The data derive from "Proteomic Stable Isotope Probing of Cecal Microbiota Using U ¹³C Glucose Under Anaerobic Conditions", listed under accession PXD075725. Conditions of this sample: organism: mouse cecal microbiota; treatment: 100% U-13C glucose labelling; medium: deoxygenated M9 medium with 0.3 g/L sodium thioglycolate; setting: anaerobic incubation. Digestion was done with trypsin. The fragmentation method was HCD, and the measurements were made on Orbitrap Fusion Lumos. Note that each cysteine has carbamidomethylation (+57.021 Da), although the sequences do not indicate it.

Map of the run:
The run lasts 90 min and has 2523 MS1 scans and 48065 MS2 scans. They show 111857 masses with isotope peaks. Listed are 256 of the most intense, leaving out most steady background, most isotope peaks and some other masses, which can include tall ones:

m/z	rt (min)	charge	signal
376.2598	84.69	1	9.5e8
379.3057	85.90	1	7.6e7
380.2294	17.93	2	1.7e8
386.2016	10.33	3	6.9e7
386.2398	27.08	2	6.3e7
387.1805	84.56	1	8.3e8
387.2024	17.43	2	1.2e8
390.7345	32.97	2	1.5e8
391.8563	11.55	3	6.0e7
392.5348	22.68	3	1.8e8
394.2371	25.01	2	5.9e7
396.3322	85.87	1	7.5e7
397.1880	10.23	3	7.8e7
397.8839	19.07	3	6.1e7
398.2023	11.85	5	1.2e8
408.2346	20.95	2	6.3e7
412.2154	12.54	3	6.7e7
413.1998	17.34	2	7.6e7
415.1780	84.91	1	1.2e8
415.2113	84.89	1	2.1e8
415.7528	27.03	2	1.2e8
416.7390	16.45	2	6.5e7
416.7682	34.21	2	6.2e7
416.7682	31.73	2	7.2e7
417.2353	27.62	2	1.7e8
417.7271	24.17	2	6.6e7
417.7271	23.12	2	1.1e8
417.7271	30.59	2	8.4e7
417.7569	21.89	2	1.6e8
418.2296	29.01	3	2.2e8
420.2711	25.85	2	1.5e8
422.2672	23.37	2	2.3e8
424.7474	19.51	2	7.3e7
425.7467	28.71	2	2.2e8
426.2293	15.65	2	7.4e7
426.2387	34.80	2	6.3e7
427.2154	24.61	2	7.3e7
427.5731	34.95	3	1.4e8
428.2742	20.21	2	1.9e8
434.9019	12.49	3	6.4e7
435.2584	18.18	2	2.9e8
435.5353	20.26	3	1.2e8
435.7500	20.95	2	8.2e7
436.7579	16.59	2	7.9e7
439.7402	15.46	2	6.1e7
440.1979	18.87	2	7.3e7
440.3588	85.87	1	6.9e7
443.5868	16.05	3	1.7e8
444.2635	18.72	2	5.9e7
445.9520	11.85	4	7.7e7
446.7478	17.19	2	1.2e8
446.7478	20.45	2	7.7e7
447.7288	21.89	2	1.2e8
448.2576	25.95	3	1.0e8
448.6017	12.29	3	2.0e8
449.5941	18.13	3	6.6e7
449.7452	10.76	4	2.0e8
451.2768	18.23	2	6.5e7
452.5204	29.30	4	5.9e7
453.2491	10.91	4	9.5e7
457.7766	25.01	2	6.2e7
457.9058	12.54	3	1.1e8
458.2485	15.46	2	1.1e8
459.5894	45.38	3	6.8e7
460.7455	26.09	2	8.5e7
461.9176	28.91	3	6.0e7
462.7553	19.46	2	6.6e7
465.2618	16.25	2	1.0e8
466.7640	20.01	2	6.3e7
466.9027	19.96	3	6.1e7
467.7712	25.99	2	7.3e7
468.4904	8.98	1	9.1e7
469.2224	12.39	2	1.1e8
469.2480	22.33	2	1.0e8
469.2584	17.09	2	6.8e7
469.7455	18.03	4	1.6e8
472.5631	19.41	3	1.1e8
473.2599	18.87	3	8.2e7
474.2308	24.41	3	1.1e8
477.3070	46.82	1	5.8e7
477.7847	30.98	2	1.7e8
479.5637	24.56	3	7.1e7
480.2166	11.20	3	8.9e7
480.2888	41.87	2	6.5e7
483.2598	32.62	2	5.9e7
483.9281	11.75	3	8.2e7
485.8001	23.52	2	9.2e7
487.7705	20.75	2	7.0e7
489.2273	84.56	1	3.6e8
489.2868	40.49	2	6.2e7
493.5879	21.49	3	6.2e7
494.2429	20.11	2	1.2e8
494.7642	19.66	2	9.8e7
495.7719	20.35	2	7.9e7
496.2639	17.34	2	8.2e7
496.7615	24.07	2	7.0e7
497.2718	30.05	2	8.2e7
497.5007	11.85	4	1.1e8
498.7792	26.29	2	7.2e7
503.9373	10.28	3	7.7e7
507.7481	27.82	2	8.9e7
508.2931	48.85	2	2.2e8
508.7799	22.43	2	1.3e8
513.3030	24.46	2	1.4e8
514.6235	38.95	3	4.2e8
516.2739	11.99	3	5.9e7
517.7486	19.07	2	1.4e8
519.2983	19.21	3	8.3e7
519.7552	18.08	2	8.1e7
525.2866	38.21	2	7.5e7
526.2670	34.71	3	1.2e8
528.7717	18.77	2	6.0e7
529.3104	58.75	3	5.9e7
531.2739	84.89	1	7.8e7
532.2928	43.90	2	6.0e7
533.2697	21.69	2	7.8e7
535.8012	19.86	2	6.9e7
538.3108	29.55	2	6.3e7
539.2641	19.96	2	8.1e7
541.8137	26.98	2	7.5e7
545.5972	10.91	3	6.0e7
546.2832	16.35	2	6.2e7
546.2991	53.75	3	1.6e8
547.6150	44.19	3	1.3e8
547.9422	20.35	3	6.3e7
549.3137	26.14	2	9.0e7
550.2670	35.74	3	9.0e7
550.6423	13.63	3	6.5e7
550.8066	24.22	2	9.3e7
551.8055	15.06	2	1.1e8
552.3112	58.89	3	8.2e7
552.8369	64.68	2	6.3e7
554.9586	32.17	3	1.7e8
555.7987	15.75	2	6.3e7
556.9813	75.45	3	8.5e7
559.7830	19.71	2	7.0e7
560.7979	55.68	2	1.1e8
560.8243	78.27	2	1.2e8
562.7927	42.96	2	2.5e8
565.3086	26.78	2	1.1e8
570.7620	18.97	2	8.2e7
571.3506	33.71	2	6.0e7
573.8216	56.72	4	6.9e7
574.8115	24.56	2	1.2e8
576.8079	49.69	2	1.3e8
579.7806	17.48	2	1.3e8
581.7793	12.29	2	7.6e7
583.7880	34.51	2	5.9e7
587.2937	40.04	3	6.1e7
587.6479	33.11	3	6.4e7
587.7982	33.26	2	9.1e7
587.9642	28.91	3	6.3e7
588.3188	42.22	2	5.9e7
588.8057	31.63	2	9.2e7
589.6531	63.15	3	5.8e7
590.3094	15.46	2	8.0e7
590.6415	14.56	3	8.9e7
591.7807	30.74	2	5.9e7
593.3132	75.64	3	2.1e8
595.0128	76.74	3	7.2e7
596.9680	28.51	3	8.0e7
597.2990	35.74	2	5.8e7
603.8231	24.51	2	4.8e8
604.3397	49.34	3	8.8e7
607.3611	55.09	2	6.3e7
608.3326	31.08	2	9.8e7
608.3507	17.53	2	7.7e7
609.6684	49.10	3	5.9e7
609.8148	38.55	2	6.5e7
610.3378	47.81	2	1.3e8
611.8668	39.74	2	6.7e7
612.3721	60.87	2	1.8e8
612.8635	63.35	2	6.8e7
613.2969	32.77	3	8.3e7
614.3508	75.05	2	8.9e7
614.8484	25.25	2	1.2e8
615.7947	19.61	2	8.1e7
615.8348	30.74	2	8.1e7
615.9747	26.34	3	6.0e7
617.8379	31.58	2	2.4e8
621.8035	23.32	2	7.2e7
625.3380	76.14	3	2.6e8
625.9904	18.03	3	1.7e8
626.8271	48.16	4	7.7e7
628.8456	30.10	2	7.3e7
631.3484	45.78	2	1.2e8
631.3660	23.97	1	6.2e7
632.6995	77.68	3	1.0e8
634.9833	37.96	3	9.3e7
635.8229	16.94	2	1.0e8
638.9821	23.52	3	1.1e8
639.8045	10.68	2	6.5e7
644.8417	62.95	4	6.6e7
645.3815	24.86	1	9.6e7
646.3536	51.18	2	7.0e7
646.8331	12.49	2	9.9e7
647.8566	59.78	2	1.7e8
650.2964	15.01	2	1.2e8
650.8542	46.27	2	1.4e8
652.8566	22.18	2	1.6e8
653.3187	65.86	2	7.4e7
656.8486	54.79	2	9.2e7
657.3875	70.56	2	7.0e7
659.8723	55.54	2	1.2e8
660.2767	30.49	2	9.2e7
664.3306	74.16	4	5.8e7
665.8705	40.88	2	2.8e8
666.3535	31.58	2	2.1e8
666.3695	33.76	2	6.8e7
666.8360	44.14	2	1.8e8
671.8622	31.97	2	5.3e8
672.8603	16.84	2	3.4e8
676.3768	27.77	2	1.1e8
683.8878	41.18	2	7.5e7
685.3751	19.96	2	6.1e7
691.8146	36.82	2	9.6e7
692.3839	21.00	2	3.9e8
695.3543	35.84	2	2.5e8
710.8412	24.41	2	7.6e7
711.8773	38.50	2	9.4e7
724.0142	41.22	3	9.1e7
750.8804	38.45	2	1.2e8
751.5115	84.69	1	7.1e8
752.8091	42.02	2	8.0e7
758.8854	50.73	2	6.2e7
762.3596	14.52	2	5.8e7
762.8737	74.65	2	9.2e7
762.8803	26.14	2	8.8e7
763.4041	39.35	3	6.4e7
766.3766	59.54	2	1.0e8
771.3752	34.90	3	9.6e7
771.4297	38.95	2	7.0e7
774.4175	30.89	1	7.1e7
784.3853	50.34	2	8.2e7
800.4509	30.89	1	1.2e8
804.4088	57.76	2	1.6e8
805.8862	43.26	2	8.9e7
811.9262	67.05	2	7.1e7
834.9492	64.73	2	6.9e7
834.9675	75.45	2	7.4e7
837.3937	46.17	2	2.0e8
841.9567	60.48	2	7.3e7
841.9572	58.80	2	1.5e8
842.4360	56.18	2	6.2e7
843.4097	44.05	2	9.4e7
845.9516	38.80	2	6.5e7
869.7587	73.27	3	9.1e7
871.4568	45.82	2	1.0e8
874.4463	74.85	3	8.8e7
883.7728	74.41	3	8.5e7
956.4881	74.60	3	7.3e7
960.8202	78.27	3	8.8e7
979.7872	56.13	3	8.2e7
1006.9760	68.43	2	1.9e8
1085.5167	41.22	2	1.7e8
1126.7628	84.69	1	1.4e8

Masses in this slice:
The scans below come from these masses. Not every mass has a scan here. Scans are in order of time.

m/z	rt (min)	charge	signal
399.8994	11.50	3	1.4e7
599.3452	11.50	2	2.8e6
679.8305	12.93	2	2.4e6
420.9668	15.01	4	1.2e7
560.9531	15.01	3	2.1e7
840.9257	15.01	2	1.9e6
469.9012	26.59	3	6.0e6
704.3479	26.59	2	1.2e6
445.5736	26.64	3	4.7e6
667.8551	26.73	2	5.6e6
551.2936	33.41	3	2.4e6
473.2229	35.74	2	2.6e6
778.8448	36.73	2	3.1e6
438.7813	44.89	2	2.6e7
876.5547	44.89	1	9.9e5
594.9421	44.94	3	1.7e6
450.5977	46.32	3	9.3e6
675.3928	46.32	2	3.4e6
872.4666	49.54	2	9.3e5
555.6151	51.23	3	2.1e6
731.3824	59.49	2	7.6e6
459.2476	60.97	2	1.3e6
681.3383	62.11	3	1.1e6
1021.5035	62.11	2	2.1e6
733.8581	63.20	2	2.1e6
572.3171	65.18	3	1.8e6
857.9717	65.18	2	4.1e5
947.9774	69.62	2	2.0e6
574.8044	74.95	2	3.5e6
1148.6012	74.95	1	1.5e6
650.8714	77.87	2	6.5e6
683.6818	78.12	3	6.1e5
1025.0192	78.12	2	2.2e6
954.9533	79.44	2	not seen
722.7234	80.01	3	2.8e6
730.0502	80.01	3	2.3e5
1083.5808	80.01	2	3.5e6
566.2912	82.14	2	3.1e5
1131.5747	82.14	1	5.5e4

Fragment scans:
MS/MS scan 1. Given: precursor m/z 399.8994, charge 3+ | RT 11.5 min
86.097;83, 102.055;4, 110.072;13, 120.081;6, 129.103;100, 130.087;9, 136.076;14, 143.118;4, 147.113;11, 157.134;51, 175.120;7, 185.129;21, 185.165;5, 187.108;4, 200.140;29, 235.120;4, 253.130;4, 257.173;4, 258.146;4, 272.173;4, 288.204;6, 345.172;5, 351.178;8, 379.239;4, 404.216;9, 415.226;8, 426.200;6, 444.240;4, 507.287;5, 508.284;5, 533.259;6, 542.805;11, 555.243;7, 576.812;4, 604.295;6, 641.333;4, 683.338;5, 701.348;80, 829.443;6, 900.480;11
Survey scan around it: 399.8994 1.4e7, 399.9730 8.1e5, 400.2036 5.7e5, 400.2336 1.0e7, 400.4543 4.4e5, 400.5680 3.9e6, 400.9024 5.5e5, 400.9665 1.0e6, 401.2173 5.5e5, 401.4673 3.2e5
Best match: IAIAKPAEGAEK
Assignment confidence: confident
Peak labels: y1-H2O 129.103; Imm-L/I 86.097; y7 701.348; a2 157.134; int(AK) 200.140; b2 185.129; y9 900.480; y1 147.113; y11²⁺ 542.805; y4 404.216; y1-NH3 130.087; y8²⁺ 415.226; y7²⁺ 351.178; int(PAEGAE) 555.243; y8 829.443; y5 533.259; y6 604.295; int(PAEGA) 426.200; y7-H2O 683.338; y10²⁺ 507.287; Imm-E 102.055; y2-H2O 258.146

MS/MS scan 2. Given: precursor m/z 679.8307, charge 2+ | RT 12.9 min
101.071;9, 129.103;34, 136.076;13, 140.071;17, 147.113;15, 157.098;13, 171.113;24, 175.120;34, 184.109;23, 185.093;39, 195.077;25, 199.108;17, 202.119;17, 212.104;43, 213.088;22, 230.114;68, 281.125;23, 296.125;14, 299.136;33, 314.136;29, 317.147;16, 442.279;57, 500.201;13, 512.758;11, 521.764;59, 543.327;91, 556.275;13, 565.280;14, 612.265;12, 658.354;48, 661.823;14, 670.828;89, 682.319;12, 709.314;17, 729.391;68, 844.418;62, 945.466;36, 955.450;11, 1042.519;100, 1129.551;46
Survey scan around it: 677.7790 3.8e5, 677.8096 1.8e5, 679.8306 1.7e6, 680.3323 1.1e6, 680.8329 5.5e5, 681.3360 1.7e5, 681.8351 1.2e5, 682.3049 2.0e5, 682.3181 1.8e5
Best match: QTSPTDADTPAVR
Assignment confidence: confident
Peak labels: y10 1042.519; y5 543.327; parent-H2O²⁺ 670.828; y7 729.391; b2 230.114; y8 844.418; y10²⁺ 521.764; y4 442.279; y6 658.354; y11 1129.551; b2-H2O 212.104; int(SP) 185.093; y9 945.466; y1 175.120; b3-H2O 299.136; int(PTD) 314.136; int(AV) 171.113; b2-NH3 213.088; int(PT) 199.108; a2 202.119; b3 317.147; y11²⁺ 565.280; int(PTD-H2O) 296.125; y11-H2O²⁺ 556.275; int(PTDAD) 500.201; int(SP-CO) 157.098; b6-H2O 612.265; y10-H2O²⁺ 512.758; a1 101.071

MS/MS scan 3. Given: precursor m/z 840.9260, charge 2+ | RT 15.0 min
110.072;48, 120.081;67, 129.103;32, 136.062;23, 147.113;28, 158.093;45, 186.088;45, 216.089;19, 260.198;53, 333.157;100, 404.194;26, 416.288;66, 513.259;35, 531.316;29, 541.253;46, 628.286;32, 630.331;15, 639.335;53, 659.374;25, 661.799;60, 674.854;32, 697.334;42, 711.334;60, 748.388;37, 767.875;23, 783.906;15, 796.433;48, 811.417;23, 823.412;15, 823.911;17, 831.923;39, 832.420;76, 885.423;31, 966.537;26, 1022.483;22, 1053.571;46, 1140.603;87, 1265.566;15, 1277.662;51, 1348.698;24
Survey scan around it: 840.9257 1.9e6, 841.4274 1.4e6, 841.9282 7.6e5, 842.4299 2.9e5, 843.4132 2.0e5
Best match: NAFAHSSGIHQDGVLK
Assignment confidence: confident
Peak labels: b3 333.157; y11 1140.603; parent-NH3²⁺ 832.420; Imm-F 120.081; y4 416.288; b14²⁺ 711.334; b13²⁺ 661.799; y12²⁺ 639.335; y2 260.198; y12 1277.662; y7 796.433; Imm-H 110.072; y10 1053.571; b5 541.253; a2 158.093; b2 186.088; parent-H2O²⁺ 831.923; y14²⁺ 748.388; a5 513.259; y13²⁺ 674.854; b6 628.286; y1-H2O 129.103; b9 885.423; y5 531.316; y1 147.113; y9 966.537; b4 404.194; y6 659.374; y13 1348.698; b15²⁺ 767.875; b10 1022.483; b12 1265.566; y12-H2O²⁺ 630.331; y15²⁺ 783.906

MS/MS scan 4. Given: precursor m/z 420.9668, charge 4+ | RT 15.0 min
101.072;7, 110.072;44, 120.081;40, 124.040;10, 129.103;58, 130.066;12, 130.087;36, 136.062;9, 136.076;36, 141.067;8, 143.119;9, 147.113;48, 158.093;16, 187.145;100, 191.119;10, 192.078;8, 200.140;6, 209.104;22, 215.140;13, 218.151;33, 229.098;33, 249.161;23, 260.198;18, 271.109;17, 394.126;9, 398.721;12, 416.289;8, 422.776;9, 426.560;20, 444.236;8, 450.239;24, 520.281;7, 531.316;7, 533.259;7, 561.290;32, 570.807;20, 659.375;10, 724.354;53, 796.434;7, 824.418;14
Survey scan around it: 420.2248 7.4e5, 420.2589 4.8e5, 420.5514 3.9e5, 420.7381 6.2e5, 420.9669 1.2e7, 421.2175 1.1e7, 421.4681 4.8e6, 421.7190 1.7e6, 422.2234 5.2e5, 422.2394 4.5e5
Same neutral mass as scan 3, in a different charge state and at about the same time. Recurring here: that scan's y1, y2, y4, y5, y6 and y7.
Best match: NAFAHSSGIHQDGVLK
Assignment confidence: confident
Peak labels: y1-H2O 129.103; y1 147.113; Imm-H 110.072; Imm-F 120.081; y1-NH3 130.087; y13³⁺ 450.239; y11²⁺ 570.807; y12³⁺ 426.560; y2 260.198; a2 158.093; y7²⁺ 398.721; y6 659.375; y4 416.289; Imm-Q 101.072; y5 531.316; y7 796.434

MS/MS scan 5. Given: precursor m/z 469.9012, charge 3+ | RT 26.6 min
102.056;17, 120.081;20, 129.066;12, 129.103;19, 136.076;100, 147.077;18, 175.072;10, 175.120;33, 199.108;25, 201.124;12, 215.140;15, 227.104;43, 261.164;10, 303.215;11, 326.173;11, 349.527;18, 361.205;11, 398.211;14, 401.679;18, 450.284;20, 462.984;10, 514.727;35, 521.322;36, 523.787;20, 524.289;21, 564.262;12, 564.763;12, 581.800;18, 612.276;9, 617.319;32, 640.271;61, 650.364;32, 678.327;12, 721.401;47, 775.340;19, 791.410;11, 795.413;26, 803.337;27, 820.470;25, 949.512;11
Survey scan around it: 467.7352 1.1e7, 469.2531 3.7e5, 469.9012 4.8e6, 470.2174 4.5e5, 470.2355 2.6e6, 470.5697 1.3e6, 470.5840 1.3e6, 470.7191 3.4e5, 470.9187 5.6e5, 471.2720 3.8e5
Best match: SSAGNSLLKDMER
Assignment confidence: probable
Peak labels: y1 175.120; y11²⁺ 617.319; y10²⁺ 581.800; a2 147.077; Imm-E 102.056; y5 678.327; y6 791.410; b2 175.072

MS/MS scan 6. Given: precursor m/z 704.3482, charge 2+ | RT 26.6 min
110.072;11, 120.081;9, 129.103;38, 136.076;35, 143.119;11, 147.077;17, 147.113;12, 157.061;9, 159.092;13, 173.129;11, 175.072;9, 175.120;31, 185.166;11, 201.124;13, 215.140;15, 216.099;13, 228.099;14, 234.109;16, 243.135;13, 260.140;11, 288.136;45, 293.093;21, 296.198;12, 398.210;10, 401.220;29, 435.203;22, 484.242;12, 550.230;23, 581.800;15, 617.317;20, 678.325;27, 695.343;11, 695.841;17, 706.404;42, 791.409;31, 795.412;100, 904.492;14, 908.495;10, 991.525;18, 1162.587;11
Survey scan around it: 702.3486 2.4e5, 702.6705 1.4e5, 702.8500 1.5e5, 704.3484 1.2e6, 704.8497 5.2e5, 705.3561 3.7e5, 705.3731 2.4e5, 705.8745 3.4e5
The same neutral mass as scan 5, at another charge and at about the same time. Shared peaks include scan 5's b2, y1, y5, y6, y10²⁺ and y11²⁺.
Best match: SSAGNSLLKDMER
Assignment confidence: confident
Peak labels: y1 175.120; y6 791.409; y5 678.325; y4 550.230; y3 435.203; y11²⁺ 617.317; y8 991.525; parent-NH3²⁺ 695.841; a2 147.077; y10²⁺ 581.800; y7 904.492; b3-H2O 228.099; int(SAG) 216.099; y10 1162.587; parent-H2O²⁺ 695.343; b2 175.072; b2-H2O 157.061

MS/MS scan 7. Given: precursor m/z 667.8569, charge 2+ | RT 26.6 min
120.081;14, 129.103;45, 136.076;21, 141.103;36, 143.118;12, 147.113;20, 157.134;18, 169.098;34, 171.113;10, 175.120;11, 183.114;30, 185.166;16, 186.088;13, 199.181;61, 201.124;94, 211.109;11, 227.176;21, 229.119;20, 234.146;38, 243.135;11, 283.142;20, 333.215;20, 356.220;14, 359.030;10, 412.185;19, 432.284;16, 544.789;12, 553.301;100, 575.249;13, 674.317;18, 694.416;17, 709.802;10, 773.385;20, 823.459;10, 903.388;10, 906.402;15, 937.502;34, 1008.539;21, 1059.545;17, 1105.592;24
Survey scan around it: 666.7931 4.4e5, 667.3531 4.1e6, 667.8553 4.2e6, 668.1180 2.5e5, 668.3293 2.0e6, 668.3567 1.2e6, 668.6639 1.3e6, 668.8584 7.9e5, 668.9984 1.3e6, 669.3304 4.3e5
Best match: KFGGLNEVESVR
Assignment confidence: possible
Peak labels: y10 1059.545; Imm-F 120.081; y1 175.120

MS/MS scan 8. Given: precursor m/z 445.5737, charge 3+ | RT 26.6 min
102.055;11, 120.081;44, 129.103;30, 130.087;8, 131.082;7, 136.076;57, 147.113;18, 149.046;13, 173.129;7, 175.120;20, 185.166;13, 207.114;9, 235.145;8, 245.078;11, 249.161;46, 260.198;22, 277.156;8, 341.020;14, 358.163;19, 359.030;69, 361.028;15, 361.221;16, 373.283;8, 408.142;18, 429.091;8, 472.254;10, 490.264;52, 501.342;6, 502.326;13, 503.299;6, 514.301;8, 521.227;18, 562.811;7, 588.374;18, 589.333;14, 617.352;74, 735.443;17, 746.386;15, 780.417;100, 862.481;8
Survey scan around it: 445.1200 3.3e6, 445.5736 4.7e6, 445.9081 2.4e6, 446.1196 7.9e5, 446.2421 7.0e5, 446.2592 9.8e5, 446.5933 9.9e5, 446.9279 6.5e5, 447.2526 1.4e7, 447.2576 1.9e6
Best match: KFGGLNEVESVR
Assignment confidence: confident
Peak labels: y4 490.264; Imm-F 120.081; y1 175.120; int(EVE) 358.163; y3 361.221; b7 746.386; y5 589.333; Imm-E 102.055; y4-H2O 472.254; b5 503.299

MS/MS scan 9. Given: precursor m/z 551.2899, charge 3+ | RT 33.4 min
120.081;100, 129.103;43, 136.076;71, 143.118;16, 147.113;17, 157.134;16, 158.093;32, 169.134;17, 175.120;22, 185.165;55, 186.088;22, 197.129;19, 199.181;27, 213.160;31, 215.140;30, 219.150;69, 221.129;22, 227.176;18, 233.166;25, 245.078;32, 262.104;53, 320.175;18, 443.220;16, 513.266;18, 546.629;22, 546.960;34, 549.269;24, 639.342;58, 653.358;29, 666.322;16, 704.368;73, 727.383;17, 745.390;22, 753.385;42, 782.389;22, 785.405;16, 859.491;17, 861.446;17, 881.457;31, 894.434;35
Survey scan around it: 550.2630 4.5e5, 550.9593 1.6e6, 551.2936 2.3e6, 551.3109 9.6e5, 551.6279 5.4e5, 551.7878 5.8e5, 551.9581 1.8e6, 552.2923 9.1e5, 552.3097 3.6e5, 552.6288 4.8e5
Best match: LPESSATVINPVHMR selected as M+1
Assignment confidence: possible
Peak labels: y5 639.342; y6 753.385; y1-NH3 158.093; y1 175.120; y14³⁺ 513.266; y5²⁺ 320.175; y3 443.220; b8 785.405

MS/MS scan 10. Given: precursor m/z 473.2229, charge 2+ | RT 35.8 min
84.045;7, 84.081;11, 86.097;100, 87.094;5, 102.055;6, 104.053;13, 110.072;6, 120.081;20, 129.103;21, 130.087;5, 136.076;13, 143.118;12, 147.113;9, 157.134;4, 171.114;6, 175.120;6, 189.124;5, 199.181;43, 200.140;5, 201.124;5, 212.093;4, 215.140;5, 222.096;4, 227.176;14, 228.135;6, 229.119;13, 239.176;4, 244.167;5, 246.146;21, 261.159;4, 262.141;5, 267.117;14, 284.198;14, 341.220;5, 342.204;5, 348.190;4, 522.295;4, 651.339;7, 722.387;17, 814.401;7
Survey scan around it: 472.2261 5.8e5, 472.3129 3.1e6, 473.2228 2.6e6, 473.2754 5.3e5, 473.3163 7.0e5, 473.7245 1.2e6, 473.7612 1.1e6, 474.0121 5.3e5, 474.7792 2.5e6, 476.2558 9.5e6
Best match: MYEFLDK
Assignment confidence: probable
Peak labels: Imm-L/I 86.097; y1-H2O 129.103; Imm-F 120.081; a2 267.117; Imm-M 104.053; Imm-Y 136.076; int(LD) 229.119; Imm-K-NH3 84.081; y1 147.113; Imm-E-H2O 84.045; y6 814.401; y5 651.339; Imm-E 102.055; y2 262.141; y1-NH3 130.087; int(LD-CO) 201.124; int(FL) 261.159; y4 522.295

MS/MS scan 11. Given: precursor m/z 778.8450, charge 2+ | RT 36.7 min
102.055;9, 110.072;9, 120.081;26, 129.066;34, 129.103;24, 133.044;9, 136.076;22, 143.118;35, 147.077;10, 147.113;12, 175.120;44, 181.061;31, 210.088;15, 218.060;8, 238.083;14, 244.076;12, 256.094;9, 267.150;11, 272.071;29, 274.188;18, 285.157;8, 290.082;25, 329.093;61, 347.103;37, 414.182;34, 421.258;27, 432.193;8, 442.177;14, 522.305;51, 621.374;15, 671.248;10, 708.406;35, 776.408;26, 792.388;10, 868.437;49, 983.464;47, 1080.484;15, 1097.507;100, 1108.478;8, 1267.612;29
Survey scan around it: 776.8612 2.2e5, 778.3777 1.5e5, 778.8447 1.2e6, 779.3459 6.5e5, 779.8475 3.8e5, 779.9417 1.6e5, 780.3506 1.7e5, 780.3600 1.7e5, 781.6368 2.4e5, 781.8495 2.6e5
Best match: ECGINDCSVTFVR
Assignment confidence: confident
Peak labels: y9 1097.507; b3-H2O 329.093; y4 522.305; y7 868.437; y8 983.464; y1 175.120; b3 347.103; y6 708.406; b2-H2O 272.071; y11 1267.612; y3 421.258; Imm-F 120.081; b2 290.082; y2 274.188; y5 621.374; y9-NH3 1080.484; b4-H2O 442.177; b6-H2O 671.248; Imm-C(cam) 133.044; a1 102.055; int(CG) 218.060; int(GIN) 285.157

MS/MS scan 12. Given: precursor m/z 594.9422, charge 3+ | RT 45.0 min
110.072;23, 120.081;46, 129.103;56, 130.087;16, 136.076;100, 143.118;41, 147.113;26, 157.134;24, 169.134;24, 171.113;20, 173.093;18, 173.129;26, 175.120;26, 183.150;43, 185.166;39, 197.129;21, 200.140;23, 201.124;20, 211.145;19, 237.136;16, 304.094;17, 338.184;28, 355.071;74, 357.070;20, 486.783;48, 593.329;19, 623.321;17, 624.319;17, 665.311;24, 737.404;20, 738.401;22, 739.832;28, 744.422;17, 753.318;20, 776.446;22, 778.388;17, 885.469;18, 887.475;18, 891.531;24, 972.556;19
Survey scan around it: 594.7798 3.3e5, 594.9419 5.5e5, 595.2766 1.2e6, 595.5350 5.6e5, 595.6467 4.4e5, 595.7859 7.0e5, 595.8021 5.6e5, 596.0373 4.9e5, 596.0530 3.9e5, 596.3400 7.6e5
Best match: LGYVHIESMNDDSFR
Assignment confidence: possible
Peak labels: Imm-Y 136.076; Imm-F 120.081; a2 143.118; y1 175.120; Imm-H 110.072; y6 753.318; b2 171.113

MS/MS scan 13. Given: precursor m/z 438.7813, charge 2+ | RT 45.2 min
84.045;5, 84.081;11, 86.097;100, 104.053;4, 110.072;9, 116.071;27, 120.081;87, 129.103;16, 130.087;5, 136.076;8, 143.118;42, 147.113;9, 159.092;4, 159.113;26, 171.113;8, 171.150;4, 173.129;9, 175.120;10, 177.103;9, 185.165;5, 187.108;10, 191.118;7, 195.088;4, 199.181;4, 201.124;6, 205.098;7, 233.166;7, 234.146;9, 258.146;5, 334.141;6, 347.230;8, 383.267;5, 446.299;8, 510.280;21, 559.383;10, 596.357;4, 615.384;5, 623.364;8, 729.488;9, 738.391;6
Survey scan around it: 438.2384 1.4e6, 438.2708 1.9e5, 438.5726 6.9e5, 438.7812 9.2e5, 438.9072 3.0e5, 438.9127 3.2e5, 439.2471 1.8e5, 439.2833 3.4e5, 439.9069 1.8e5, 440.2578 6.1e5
Best match: FGIIVISK
Assignment confidence: confident
Peak labels: Imm-L/I 86.097; Imm-F 120.081; y1-H2O 129.103; Imm-K-NH3 84.081; y5 559.383; int(IS-CO) 173.129; y7 729.488; y1 147.113; y2 234.146; a2 177.103; y3 347.230; y4 446.299; b2 205.098; int(IS) 201.124; y1-NH3 130.087; int(GIIV) 383.267
Likely also present: GLSVAFDLPTHR, 3+, precursor 438.24. Ions: b2 171.113; y1 175.120; b3 258.146; y4 510.280; y5 623.364; y6 738.391

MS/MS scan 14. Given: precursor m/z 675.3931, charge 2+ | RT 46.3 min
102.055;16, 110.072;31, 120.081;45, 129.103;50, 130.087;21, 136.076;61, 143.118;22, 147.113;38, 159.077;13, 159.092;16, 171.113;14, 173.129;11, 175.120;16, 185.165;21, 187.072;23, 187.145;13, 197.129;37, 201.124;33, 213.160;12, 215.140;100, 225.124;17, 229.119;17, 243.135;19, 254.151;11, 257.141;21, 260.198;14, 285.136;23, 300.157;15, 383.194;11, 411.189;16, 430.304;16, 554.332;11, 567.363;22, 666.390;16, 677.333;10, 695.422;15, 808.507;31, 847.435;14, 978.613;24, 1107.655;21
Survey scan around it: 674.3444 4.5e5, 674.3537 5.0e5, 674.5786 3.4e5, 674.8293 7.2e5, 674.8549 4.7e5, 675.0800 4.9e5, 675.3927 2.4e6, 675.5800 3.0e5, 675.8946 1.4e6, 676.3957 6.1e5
Best match: EIEGLLQHGLIK
Assignment confidence: confident
Peak labels: a2 215.140; y1-H2O 129.103; y1 147.113; y7 808.507; Imm-H 110.072; y9 978.613; int(EG) 187.072; y5 567.363; int(GL-CO) 143.118; y10 1107.655; y1-NH3 130.087; b2 243.135; b2-H2O 225.124; b4-H2O 411.189; a1 102.055; parent-H2O²⁺ 666.390; y4 430.304; int(IEG) 300.157; y6 695.422; int(GL) 171.113; y2 260.198; int(EG-CO) 159.077; y10²⁺ 554.332

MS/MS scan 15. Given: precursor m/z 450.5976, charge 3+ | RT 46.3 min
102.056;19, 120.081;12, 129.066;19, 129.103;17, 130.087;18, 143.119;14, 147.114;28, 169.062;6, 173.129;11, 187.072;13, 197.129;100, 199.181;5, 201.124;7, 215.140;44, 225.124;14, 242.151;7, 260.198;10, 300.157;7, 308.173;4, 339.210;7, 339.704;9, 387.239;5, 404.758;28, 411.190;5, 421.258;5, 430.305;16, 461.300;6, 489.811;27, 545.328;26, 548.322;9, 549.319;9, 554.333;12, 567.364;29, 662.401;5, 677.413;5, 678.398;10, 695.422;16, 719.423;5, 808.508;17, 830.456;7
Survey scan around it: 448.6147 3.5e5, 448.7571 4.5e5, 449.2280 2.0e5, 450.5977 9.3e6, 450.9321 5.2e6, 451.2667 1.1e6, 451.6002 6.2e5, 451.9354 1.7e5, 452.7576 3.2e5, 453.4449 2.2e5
The same neutral mass as scan 14, in a different charge state and at about the same time. The peaks in common include that scan's y1, y2, y4, y5, y6, y7 and y10²⁺.
Best match: EIEGLLQHGLIK
Assignment confidence: confident
Peak labels: a2 215.140; y5 567.364; y1 147.114; y7²⁺ 404.758; y9²⁺ 489.811; y10-H2O²⁺ 545.328; a1 102.056; y1-NH3 130.087; y7 808.508; y1-H2O 129.103; y4 430.305; y6 695.422; b2-H2O 225.124; int(EG) 187.072; y10²⁺ 554.333; y2 260.198; y6-NH3 678.398; y6-NH3²⁺ 339.704; int(LQ) 242.151; int(IEG) 300.157; y8²⁺ 461.300; int(EG-H2O) 169.062; int(HGLI) 421.258; b4-H2O 411.190; int(HGL) 308.173

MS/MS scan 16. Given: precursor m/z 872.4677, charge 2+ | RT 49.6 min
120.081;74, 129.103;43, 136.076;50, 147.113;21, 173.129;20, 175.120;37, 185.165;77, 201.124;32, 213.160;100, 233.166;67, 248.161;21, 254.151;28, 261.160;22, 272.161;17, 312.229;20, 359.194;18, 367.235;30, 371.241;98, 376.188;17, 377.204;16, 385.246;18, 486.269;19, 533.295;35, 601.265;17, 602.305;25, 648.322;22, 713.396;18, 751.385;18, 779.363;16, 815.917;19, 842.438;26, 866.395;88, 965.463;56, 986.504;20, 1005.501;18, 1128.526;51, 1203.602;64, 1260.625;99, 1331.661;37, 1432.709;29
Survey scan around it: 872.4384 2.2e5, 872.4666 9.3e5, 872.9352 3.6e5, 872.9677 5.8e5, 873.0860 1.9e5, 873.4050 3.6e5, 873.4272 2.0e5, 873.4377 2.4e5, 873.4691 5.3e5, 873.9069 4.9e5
Best match: VLVTAGPTYENIDPVR
Assignment confidence: confident
Peak labels: b2 213.160; y11 1260.625; y3 371.241; a2 185.165; y10 1203.602; Imm-Y 136.076; y12 1331.661; y1 175.120; int(VT) 201.124; y13 1432.709; int(VTA-H2O) 254.151; y7 842.438; y10²⁺ 602.305; int(VT-CO) 173.129; b3 312.229; y4 486.269; int(LVTA) 385.246; y6 713.396; y8 1005.501; int(VTA) 272.161

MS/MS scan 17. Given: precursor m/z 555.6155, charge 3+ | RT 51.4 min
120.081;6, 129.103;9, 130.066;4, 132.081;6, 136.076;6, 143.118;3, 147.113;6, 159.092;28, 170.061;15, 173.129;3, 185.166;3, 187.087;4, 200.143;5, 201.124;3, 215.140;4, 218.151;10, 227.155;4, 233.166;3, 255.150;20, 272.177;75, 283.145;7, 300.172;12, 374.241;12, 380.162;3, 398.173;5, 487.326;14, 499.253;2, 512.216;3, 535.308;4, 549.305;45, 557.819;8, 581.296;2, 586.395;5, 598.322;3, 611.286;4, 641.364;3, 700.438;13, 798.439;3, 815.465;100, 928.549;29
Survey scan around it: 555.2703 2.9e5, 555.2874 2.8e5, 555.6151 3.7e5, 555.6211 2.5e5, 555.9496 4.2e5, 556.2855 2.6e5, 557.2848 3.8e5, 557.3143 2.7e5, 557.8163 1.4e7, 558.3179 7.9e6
Best match: unassigned

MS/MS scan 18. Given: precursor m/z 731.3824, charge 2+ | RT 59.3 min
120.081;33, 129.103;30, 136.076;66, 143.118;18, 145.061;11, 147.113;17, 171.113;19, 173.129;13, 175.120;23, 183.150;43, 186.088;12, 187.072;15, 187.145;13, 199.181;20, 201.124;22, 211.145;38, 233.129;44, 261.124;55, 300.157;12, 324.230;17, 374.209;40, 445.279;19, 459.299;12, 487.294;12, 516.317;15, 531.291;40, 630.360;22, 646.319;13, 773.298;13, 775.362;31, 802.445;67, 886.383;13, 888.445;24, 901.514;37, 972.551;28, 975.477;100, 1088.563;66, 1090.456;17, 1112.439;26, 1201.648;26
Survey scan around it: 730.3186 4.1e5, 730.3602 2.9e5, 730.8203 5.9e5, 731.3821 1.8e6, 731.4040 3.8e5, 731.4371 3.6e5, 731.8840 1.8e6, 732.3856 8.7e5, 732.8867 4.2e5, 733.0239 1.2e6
Best match: YPIISIEDGLGER
Assignment confidence: confident
Peak labels: y9 975.477; Imm-Y 136.076; y10 1088.563; b2 261.124; a2 233.129; int(PI-CO) 183.150; b3 374.209; y5 531.291; int(PI) 211.145; y7 775.362; y11 1201.648; y8 888.445; y1 175.120; int(IS) 201.124; int(GL) 171.113; int(GL-CO) 143.118; int(PII) 324.230; int(GE) 187.072; int(IS-CO) 173.129; y6 646.319; a4 459.299; b4 487.294; int(LGE) 300.157

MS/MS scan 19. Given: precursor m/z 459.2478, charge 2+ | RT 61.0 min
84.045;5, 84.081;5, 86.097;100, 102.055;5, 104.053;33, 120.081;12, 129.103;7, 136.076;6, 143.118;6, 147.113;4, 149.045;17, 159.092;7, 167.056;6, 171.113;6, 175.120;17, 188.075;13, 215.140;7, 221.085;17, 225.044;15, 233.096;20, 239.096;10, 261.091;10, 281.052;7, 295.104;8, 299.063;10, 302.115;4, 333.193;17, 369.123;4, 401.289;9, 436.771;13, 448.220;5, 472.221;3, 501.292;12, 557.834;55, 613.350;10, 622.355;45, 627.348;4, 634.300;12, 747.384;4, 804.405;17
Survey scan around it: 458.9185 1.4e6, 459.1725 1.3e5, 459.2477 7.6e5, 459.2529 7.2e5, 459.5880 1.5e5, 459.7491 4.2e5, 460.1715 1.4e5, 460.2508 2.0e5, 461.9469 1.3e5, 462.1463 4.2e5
Best match: IGIWDWK
Assignment confidence: probable
Peak labels: Imm-L/I 86.097; y6 804.405; y2 333.193; y4 634.300; Imm-W 159.092; y1-H2O 129.103; b2 171.113; a2 143.118; y3 448.220; Imm-K-NH3 84.081; y1 147.113; y5 747.384; int(GIWD) 472.221

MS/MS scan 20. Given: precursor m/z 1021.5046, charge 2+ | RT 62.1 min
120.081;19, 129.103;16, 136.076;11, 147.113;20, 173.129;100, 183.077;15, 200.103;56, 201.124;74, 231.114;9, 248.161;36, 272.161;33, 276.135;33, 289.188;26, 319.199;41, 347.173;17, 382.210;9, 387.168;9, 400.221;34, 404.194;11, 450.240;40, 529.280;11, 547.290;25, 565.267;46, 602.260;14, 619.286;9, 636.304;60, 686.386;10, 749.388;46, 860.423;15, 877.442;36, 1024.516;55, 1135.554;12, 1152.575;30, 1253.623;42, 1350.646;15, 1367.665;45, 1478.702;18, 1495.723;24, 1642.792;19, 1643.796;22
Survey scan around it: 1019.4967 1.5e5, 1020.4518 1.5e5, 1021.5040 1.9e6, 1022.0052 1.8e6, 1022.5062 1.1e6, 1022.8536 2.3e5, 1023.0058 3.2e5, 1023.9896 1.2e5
Best match: TIGQFQNTQFQLADMATK
Assignment confidence: confident
Peak labels: y6 636.304; y9 1024.516; y5 565.267; y7 749.388; y12 1367.665; y11 1253.623; y3 319.199; y4 450.240; y2 248.161; y8 877.442; b4 400.221; int(QF) 276.135; b3 272.161; y10 1152.575; b5 547.290; y13 1495.723; y14+i 1643.796; y1 147.113; Imm-F 120.081; y14 1642.792; y13-NH3 1478.702; y1-H2O 129.103; y8-NH3 860.423; y12-NH3 1350.646; y10-NH3 1135.554; b5-H2O 529.280; int(QFQ) 404.194; b4-H2O 382.210

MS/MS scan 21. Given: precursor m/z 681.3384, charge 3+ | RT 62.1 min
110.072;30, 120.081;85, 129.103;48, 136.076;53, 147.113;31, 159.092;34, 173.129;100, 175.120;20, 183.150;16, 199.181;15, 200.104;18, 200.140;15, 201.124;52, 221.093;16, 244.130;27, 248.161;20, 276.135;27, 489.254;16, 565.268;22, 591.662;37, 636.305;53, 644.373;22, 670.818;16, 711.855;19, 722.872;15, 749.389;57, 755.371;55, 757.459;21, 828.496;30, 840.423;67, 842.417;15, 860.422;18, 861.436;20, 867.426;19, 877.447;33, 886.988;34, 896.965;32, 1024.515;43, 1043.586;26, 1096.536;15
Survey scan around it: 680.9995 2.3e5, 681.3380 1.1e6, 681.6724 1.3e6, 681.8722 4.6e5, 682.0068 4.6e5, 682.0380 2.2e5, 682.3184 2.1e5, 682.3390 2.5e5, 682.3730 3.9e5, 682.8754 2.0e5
The same neutral mass as scan 20, in a different charge state and at about the same time. Recurring here: that scan's y1, y2, y5, y6, y7, y8 and y9.
Best match: TIGQFQNTQFQLADMATK
Assignment confidence: probable
Peak labels: Imm-F 120.081; y7 749.389; y6 636.305; y1-H2O 129.103; y9 1024.515; y8 877.447; y1 147.113; y5 565.268; y2 248.161; y8-NH3 860.422

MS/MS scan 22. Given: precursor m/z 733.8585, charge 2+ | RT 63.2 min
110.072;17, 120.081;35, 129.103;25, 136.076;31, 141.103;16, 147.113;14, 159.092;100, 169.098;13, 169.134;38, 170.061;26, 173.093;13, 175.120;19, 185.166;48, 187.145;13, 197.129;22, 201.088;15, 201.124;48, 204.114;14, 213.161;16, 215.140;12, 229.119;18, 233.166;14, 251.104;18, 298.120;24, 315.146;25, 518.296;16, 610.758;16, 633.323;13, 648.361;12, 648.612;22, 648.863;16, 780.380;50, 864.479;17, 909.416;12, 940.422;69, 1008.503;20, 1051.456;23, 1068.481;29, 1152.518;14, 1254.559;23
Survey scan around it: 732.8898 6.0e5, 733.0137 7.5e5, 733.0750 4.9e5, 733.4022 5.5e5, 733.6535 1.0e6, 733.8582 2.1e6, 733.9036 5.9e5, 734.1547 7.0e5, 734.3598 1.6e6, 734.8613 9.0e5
Best match: LVWQCFDEITR
Assignment confidence: confident
Peak labels: Imm-W 159.092; y7 940.422; a2 185.166; Imm-F 120.081; y8 1068.481; int(WQ) 315.146; y8-NH3 1051.456; y9 1254.559; int(IT-H2O) 197.129; y1 175.120; y4 518.296; b2 213.161; y5 633.323; int(IT-CO) 187.145; int(IT) 215.140

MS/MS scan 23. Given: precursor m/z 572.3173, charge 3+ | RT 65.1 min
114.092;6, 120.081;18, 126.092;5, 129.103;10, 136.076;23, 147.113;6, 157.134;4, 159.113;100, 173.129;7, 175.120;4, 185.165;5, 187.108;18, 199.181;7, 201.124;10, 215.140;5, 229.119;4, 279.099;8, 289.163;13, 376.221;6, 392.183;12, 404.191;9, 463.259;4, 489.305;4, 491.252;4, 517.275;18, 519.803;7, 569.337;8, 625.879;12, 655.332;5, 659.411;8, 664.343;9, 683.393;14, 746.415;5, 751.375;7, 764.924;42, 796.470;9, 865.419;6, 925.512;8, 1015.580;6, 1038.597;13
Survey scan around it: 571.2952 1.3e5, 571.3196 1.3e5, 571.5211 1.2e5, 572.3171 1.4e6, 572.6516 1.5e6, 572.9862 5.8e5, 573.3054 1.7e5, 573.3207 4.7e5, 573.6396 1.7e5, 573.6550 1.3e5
Best match: SVYDLVLEHGILTQK
Assignment confidence: confident
Peak labels: a2 159.113; y13²⁺ 764.924; Imm-Y 136.076; b2 187.108; y12²⁺ 683.393; y9 1038.597; y11²⁺ 625.879; int(YDL) 392.183; y1-H2O 129.103; int(DL-CO) 201.124; y7 796.470; y10²⁺ 569.337; int(YD) 279.099; y8 925.512; y6 659.411; y9²⁺ 519.803; y1 147.113; y3 376.221; int(LT) 215.140; y4 489.305; int(VYDL) 491.252; int(DL) 229.119; y8²⁺ 463.259

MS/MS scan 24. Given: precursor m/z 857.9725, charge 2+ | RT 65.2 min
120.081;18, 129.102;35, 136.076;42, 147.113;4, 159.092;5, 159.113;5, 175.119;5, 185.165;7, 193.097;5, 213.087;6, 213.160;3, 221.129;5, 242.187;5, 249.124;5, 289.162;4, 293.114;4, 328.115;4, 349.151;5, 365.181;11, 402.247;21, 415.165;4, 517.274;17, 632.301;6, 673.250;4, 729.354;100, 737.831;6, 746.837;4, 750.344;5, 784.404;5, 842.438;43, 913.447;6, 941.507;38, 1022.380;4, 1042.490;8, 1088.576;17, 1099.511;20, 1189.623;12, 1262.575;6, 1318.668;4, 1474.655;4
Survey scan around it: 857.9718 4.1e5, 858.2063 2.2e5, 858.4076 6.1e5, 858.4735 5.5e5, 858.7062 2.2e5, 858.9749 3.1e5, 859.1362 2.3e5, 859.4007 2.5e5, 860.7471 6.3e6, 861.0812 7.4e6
Best match: SVYDLVLEHGILTQK
Assignment confidence: possible
Peak labels: Imm-Y 136.076; y1-H2O 129.102; a2 159.113; y1 147.113

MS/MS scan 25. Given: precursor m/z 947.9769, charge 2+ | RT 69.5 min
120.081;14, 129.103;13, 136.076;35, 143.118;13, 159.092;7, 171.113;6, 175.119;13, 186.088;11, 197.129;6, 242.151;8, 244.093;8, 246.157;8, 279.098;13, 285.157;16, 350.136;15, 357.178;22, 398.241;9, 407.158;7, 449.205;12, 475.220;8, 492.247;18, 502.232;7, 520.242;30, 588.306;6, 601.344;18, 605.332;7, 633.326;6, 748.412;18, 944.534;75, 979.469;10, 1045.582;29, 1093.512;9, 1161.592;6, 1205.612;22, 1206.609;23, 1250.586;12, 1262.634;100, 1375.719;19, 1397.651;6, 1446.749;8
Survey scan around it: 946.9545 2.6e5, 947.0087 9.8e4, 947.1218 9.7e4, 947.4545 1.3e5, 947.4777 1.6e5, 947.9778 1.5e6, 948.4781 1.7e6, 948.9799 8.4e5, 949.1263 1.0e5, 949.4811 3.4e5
Best match: GLYDAIGCTPVFGGAGIAR
Assignment confidence: confident
Peak labels: y13 1262.634; y10 944.534; Imm-Y 136.076; b5 520.242; y11 1045.582; y12+i 1206.609; int(DAIG) 357.178; y12 1205.612; y14 1375.719; a5 492.247; y7 601.344; y8 748.412; int(YDA) 350.136; Imm-F 120.081; int(YD) 279.098; a2 143.118; y1 175.119; b4 449.205; int(GGA) 186.088; int(AIG) 242.151; y15 1446.749; y2 246.157; b5-H2O 502.232; a6 605.332; b2 171.113; b6 633.326; int(PV) 197.129

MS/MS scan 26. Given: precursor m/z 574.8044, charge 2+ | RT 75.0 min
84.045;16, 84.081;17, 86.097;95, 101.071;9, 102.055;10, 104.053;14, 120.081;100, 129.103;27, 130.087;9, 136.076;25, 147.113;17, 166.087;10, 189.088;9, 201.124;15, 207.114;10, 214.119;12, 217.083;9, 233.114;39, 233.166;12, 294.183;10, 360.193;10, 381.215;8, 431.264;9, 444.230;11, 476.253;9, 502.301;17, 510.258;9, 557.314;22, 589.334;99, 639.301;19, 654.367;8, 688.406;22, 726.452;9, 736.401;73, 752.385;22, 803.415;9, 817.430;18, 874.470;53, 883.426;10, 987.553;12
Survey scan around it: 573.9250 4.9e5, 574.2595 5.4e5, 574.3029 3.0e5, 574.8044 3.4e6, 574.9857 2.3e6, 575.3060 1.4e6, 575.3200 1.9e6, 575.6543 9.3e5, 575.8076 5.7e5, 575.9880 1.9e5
Best match: QMALLPYVVD
Assignment confidence: confident
Peak labels: Imm-L/I 86.097; y2 233.114; Imm-Y 136.076; b5 557.314; b7 817.430; Imm-Q-NH3 84.045; Imm-M 104.053; b4 444.230; int(PYV) 360.193; a1 101.071; b6 654.367

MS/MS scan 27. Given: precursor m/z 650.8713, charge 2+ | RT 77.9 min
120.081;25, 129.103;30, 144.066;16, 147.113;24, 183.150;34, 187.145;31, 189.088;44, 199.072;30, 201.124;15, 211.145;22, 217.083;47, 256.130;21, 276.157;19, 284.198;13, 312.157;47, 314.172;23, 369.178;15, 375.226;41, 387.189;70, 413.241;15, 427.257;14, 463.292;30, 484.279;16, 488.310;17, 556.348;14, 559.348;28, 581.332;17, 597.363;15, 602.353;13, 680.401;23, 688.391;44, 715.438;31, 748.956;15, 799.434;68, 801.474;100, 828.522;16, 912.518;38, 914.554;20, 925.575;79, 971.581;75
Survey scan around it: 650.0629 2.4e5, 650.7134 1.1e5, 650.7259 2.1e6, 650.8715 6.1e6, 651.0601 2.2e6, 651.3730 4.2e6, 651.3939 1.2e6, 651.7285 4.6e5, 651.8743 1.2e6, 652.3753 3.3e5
Best match: DTLGILEAIVEK
Assignment confidence: confident
Peak labels: y7 801.474; y9 971.581; b4 387.189; b3-H2O 312.157; b2 217.083; y6 688.391; a2 189.088; y3 375.226; y1-H2O 129.103; b2-H2O 199.072; y5 559.348; y1 147.113; int(LEA) 314.172; y8 914.554; y2 276.157; y4 488.310; b4-H2O 369.178; int(GILE) 413.241; int(ILEA) 427.257; int(LGI) 284.198

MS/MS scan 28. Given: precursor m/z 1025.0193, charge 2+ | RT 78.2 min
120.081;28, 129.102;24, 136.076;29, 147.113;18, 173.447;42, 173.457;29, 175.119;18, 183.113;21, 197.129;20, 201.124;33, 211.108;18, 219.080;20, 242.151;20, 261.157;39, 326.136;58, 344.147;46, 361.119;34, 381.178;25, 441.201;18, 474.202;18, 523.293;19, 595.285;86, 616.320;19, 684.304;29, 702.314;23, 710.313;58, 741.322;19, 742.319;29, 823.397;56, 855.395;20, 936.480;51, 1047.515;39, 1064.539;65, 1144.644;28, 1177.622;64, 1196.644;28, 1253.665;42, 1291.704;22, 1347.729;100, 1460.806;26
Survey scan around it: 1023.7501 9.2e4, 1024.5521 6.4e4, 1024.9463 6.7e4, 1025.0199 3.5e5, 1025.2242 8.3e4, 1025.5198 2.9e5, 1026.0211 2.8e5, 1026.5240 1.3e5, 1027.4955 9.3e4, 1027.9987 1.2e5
Best match: EVDMNLGLIQLLDGNYNK
Assignment confidence: confident
Peak labels: y12 1347.729; y5 595.285; y9 1064.539; y10 1177.622; y6 710.313; b3-H2O 326.136; y7 823.397; y8 936.480; b3 344.147; y9-NH3 1047.515; y2 261.157; int(DMN) 361.119; a2 201.124; Imm-Y 136.076; b6-H2O 684.304; y13 1460.806; y1-H2O 129.102; b6 702.314; b8-NH3 855.395; int(IQ) 242.151; b7-H2O 741.322; y1 147.113; int(DMNL) 474.202; b2-H2O 211.108

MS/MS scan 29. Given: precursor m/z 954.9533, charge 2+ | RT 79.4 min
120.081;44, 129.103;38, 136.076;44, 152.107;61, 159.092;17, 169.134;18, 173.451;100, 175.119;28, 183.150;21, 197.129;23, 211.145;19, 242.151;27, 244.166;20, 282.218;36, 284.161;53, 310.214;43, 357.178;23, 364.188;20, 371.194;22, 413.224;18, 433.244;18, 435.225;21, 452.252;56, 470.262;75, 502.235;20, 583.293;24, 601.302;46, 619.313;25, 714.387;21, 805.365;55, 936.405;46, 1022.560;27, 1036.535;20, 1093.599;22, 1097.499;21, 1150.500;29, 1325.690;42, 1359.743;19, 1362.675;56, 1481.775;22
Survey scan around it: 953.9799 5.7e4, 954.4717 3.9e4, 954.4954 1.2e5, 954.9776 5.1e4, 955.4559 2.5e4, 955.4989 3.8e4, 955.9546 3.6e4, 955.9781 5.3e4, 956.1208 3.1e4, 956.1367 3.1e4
Best match: no reliable match

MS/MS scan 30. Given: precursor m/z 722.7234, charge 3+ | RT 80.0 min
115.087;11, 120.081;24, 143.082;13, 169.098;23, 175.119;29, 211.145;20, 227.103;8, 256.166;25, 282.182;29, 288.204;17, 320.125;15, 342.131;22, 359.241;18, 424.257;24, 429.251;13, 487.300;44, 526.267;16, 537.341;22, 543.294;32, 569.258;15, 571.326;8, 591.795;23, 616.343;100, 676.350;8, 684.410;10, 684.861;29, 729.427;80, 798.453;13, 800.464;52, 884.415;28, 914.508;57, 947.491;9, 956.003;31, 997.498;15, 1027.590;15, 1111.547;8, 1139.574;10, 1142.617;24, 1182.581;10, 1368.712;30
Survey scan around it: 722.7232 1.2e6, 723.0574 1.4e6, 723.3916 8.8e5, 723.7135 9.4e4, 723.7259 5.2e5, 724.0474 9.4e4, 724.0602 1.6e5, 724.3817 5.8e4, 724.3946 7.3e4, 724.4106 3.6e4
Best match: AALPAIFNPEDLNALEQALR
Assignment confidence: confident
Peak labels: y5 616.343; y6 729.427; y8 914.508; y7 800.464; y4 487.300; int(PAIFN) 543.294; y17²⁺ 956.003; y12 1368.712; int(ALP) 282.182; y1 175.119; y12²⁺ 684.861; b3 256.166; y10 1142.617; b5 424.257; Imm-F 120.081; int(PA) 169.098; b6 537.341; int(PED) 342.131; int(LP) 211.145; y3 359.241; y2 288.204; y9 1027.590; int(PEDLN) 569.258; b2 143.082; b8 798.453; int(PAIF) 429.251; a2 115.087; b7 684.410; b11 1139.574; y17-NH3²⁺ 947.491; int(PE) 227.103; y12-NH3²⁺ 676.350

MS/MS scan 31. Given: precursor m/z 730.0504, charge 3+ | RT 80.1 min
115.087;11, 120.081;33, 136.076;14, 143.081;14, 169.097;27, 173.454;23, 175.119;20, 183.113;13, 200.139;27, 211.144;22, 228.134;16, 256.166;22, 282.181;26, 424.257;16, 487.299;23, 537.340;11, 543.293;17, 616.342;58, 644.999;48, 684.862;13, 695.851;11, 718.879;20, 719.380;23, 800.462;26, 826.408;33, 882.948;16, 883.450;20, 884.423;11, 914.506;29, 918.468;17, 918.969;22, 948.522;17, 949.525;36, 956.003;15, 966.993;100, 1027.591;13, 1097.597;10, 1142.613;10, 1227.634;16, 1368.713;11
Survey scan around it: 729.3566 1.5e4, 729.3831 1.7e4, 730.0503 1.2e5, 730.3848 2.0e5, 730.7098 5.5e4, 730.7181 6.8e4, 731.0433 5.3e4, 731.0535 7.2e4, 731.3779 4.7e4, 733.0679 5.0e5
Against scan 30, the neutral mass is about 21.98 Da heavier. Recurring here: scan 30's b6, y1, y4, y5, y7, y8, y9 and y10. Shifted by that mass, divided by the ion's charge: that scan's y12²⁺ to 695.851, y17²⁺ to 966.993.
Best match: AALPAIFNPEDLNALEQALR and a sodium ion in place of a proton (+21.982 Da), position not fixed by the fragments
Assignment confidence: probable
Peak labels: y17²⁺ 966.993; y5 616.342; y17³⁺ 644.999; y14²⁺ 826.408; Imm-F 120.081; y8 914.506; int(PA) 169.097; int(LN-CO) 200.139; y7 800.462; int(ALP) 282.181; y4 487.299; y16²⁺+i 918.969; int(LP) 211.144; b3 256.166; y15²⁺+i 883.450; y1 175.119; int(PAIFN) 543.293; y16²⁺ 918.468; int(LN) 228.134; y15²⁺ 882.948; b5 424.257; b2 143.081; y9 1027.591; a2 115.087; y12²⁺ 695.851; b6 537.340; y10 1142.613

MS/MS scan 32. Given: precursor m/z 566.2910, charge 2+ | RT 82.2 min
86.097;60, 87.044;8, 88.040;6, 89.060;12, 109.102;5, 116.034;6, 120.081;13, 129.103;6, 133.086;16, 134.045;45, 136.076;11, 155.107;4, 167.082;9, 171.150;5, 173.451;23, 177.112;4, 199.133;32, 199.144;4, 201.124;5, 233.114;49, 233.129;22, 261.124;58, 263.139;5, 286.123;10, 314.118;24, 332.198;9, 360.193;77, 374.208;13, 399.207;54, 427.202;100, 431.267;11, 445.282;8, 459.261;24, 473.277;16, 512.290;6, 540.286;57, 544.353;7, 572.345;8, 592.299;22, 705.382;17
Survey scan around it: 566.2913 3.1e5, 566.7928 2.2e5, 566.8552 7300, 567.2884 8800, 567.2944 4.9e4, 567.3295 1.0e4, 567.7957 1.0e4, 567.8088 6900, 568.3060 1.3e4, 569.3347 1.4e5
Relative to scan 26, the neutral mass is about 17.03 Da lighter. The peaks in common include that scan's y2. Shifted by that mass: that scan's b4 to 427.202, b5 to 540.286.
Best match: [Gln->pyro-Glu]-QMALLPYVVD
Assignment confidence: confident
Peak labels: b4 427.202; int(PYV) 360.193; Imm-L/I 86.097; int(PY) 261.124; b5 540.286; a4 399.207; y2 233.114; y1 134.045; int(PYVV) 459.261; b3 314.118; int(PY-CO) 233.129; y5 592.299; y6 705.382; int(LPYV) 473.277; int(LPY) 374.208; Imm-Y 136.076; a3 286.123; Imm-D 88.040; y1-H2O 116.034; a5 512.290; int(YV) 263.139; int(VV-CO) 171.150; int(VV) 199.144

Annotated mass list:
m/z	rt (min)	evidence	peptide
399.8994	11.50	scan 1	IAIAKPAEGAEK
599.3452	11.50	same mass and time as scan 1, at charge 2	IAIAKPAEGAEK
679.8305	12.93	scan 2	QTSPTDADTPAVR
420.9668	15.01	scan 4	NAFAHSSGIHQDGVLK
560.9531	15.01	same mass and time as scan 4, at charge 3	NAFAHSSGIHQDGVLK
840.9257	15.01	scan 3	NAFAHSSGIHQDGVLK
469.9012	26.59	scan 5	SSAGNSLLKDMER
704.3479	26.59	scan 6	SSAGNSLLKDMER
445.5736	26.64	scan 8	KFGGLNEVESVR
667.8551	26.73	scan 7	KFGGLNEVESVR (uncertain)
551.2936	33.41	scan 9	LPESSATVINPVHMR selected as M+1 (uncertain)
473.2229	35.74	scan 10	MYEFLDK
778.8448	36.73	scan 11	ECGINDCSVTFVR
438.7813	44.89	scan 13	FGIIVISK
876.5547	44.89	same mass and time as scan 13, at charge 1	FGIIVISK
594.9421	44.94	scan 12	LGYVHIESMNDDSFR (uncertain)
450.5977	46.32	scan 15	EIEGLLQHGLIK
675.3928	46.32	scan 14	EIEGLLQHGLIK
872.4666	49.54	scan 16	VLVTAGPTYENIDPVR
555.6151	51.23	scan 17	no label
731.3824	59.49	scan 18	YPIISIEDGLGER
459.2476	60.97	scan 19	IGIWDWK
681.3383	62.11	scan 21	TIGQFQNTQFQLADMATK
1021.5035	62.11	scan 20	TIGQFQNTQFQLADMATK
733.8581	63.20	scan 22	LVWQCFDEITR
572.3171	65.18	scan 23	SVYDLVLEHGILTQK
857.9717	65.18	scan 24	SVYDLVLEHGILTQK (uncertain)
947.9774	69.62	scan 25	GLYDAIGCTPVFGGAGIAR
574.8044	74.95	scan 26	QMALLPYVVD
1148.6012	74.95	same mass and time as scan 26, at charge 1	QMALLPYVVD
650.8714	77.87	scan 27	DTLGILEAIVEK
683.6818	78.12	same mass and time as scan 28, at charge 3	EVDMNLGLIQLLDGNYNK
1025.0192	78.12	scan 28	EVDMNLGLIQLLDGNYNK
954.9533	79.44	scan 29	no label
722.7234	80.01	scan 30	AALPAIFNPEDLNALEQALR
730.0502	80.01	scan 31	AALPAIFNPEDLNALEQALR with a sodium ion in place of a proton (+21.982 Da) (unlocalised)
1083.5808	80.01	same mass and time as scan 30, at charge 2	AALPAIFNPEDLNALEQALR
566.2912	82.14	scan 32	[Gln->pyro-Glu]-QMALLPYVVD
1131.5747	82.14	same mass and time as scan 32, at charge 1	[Gln->pyro-Glu]-QMALLPYVVD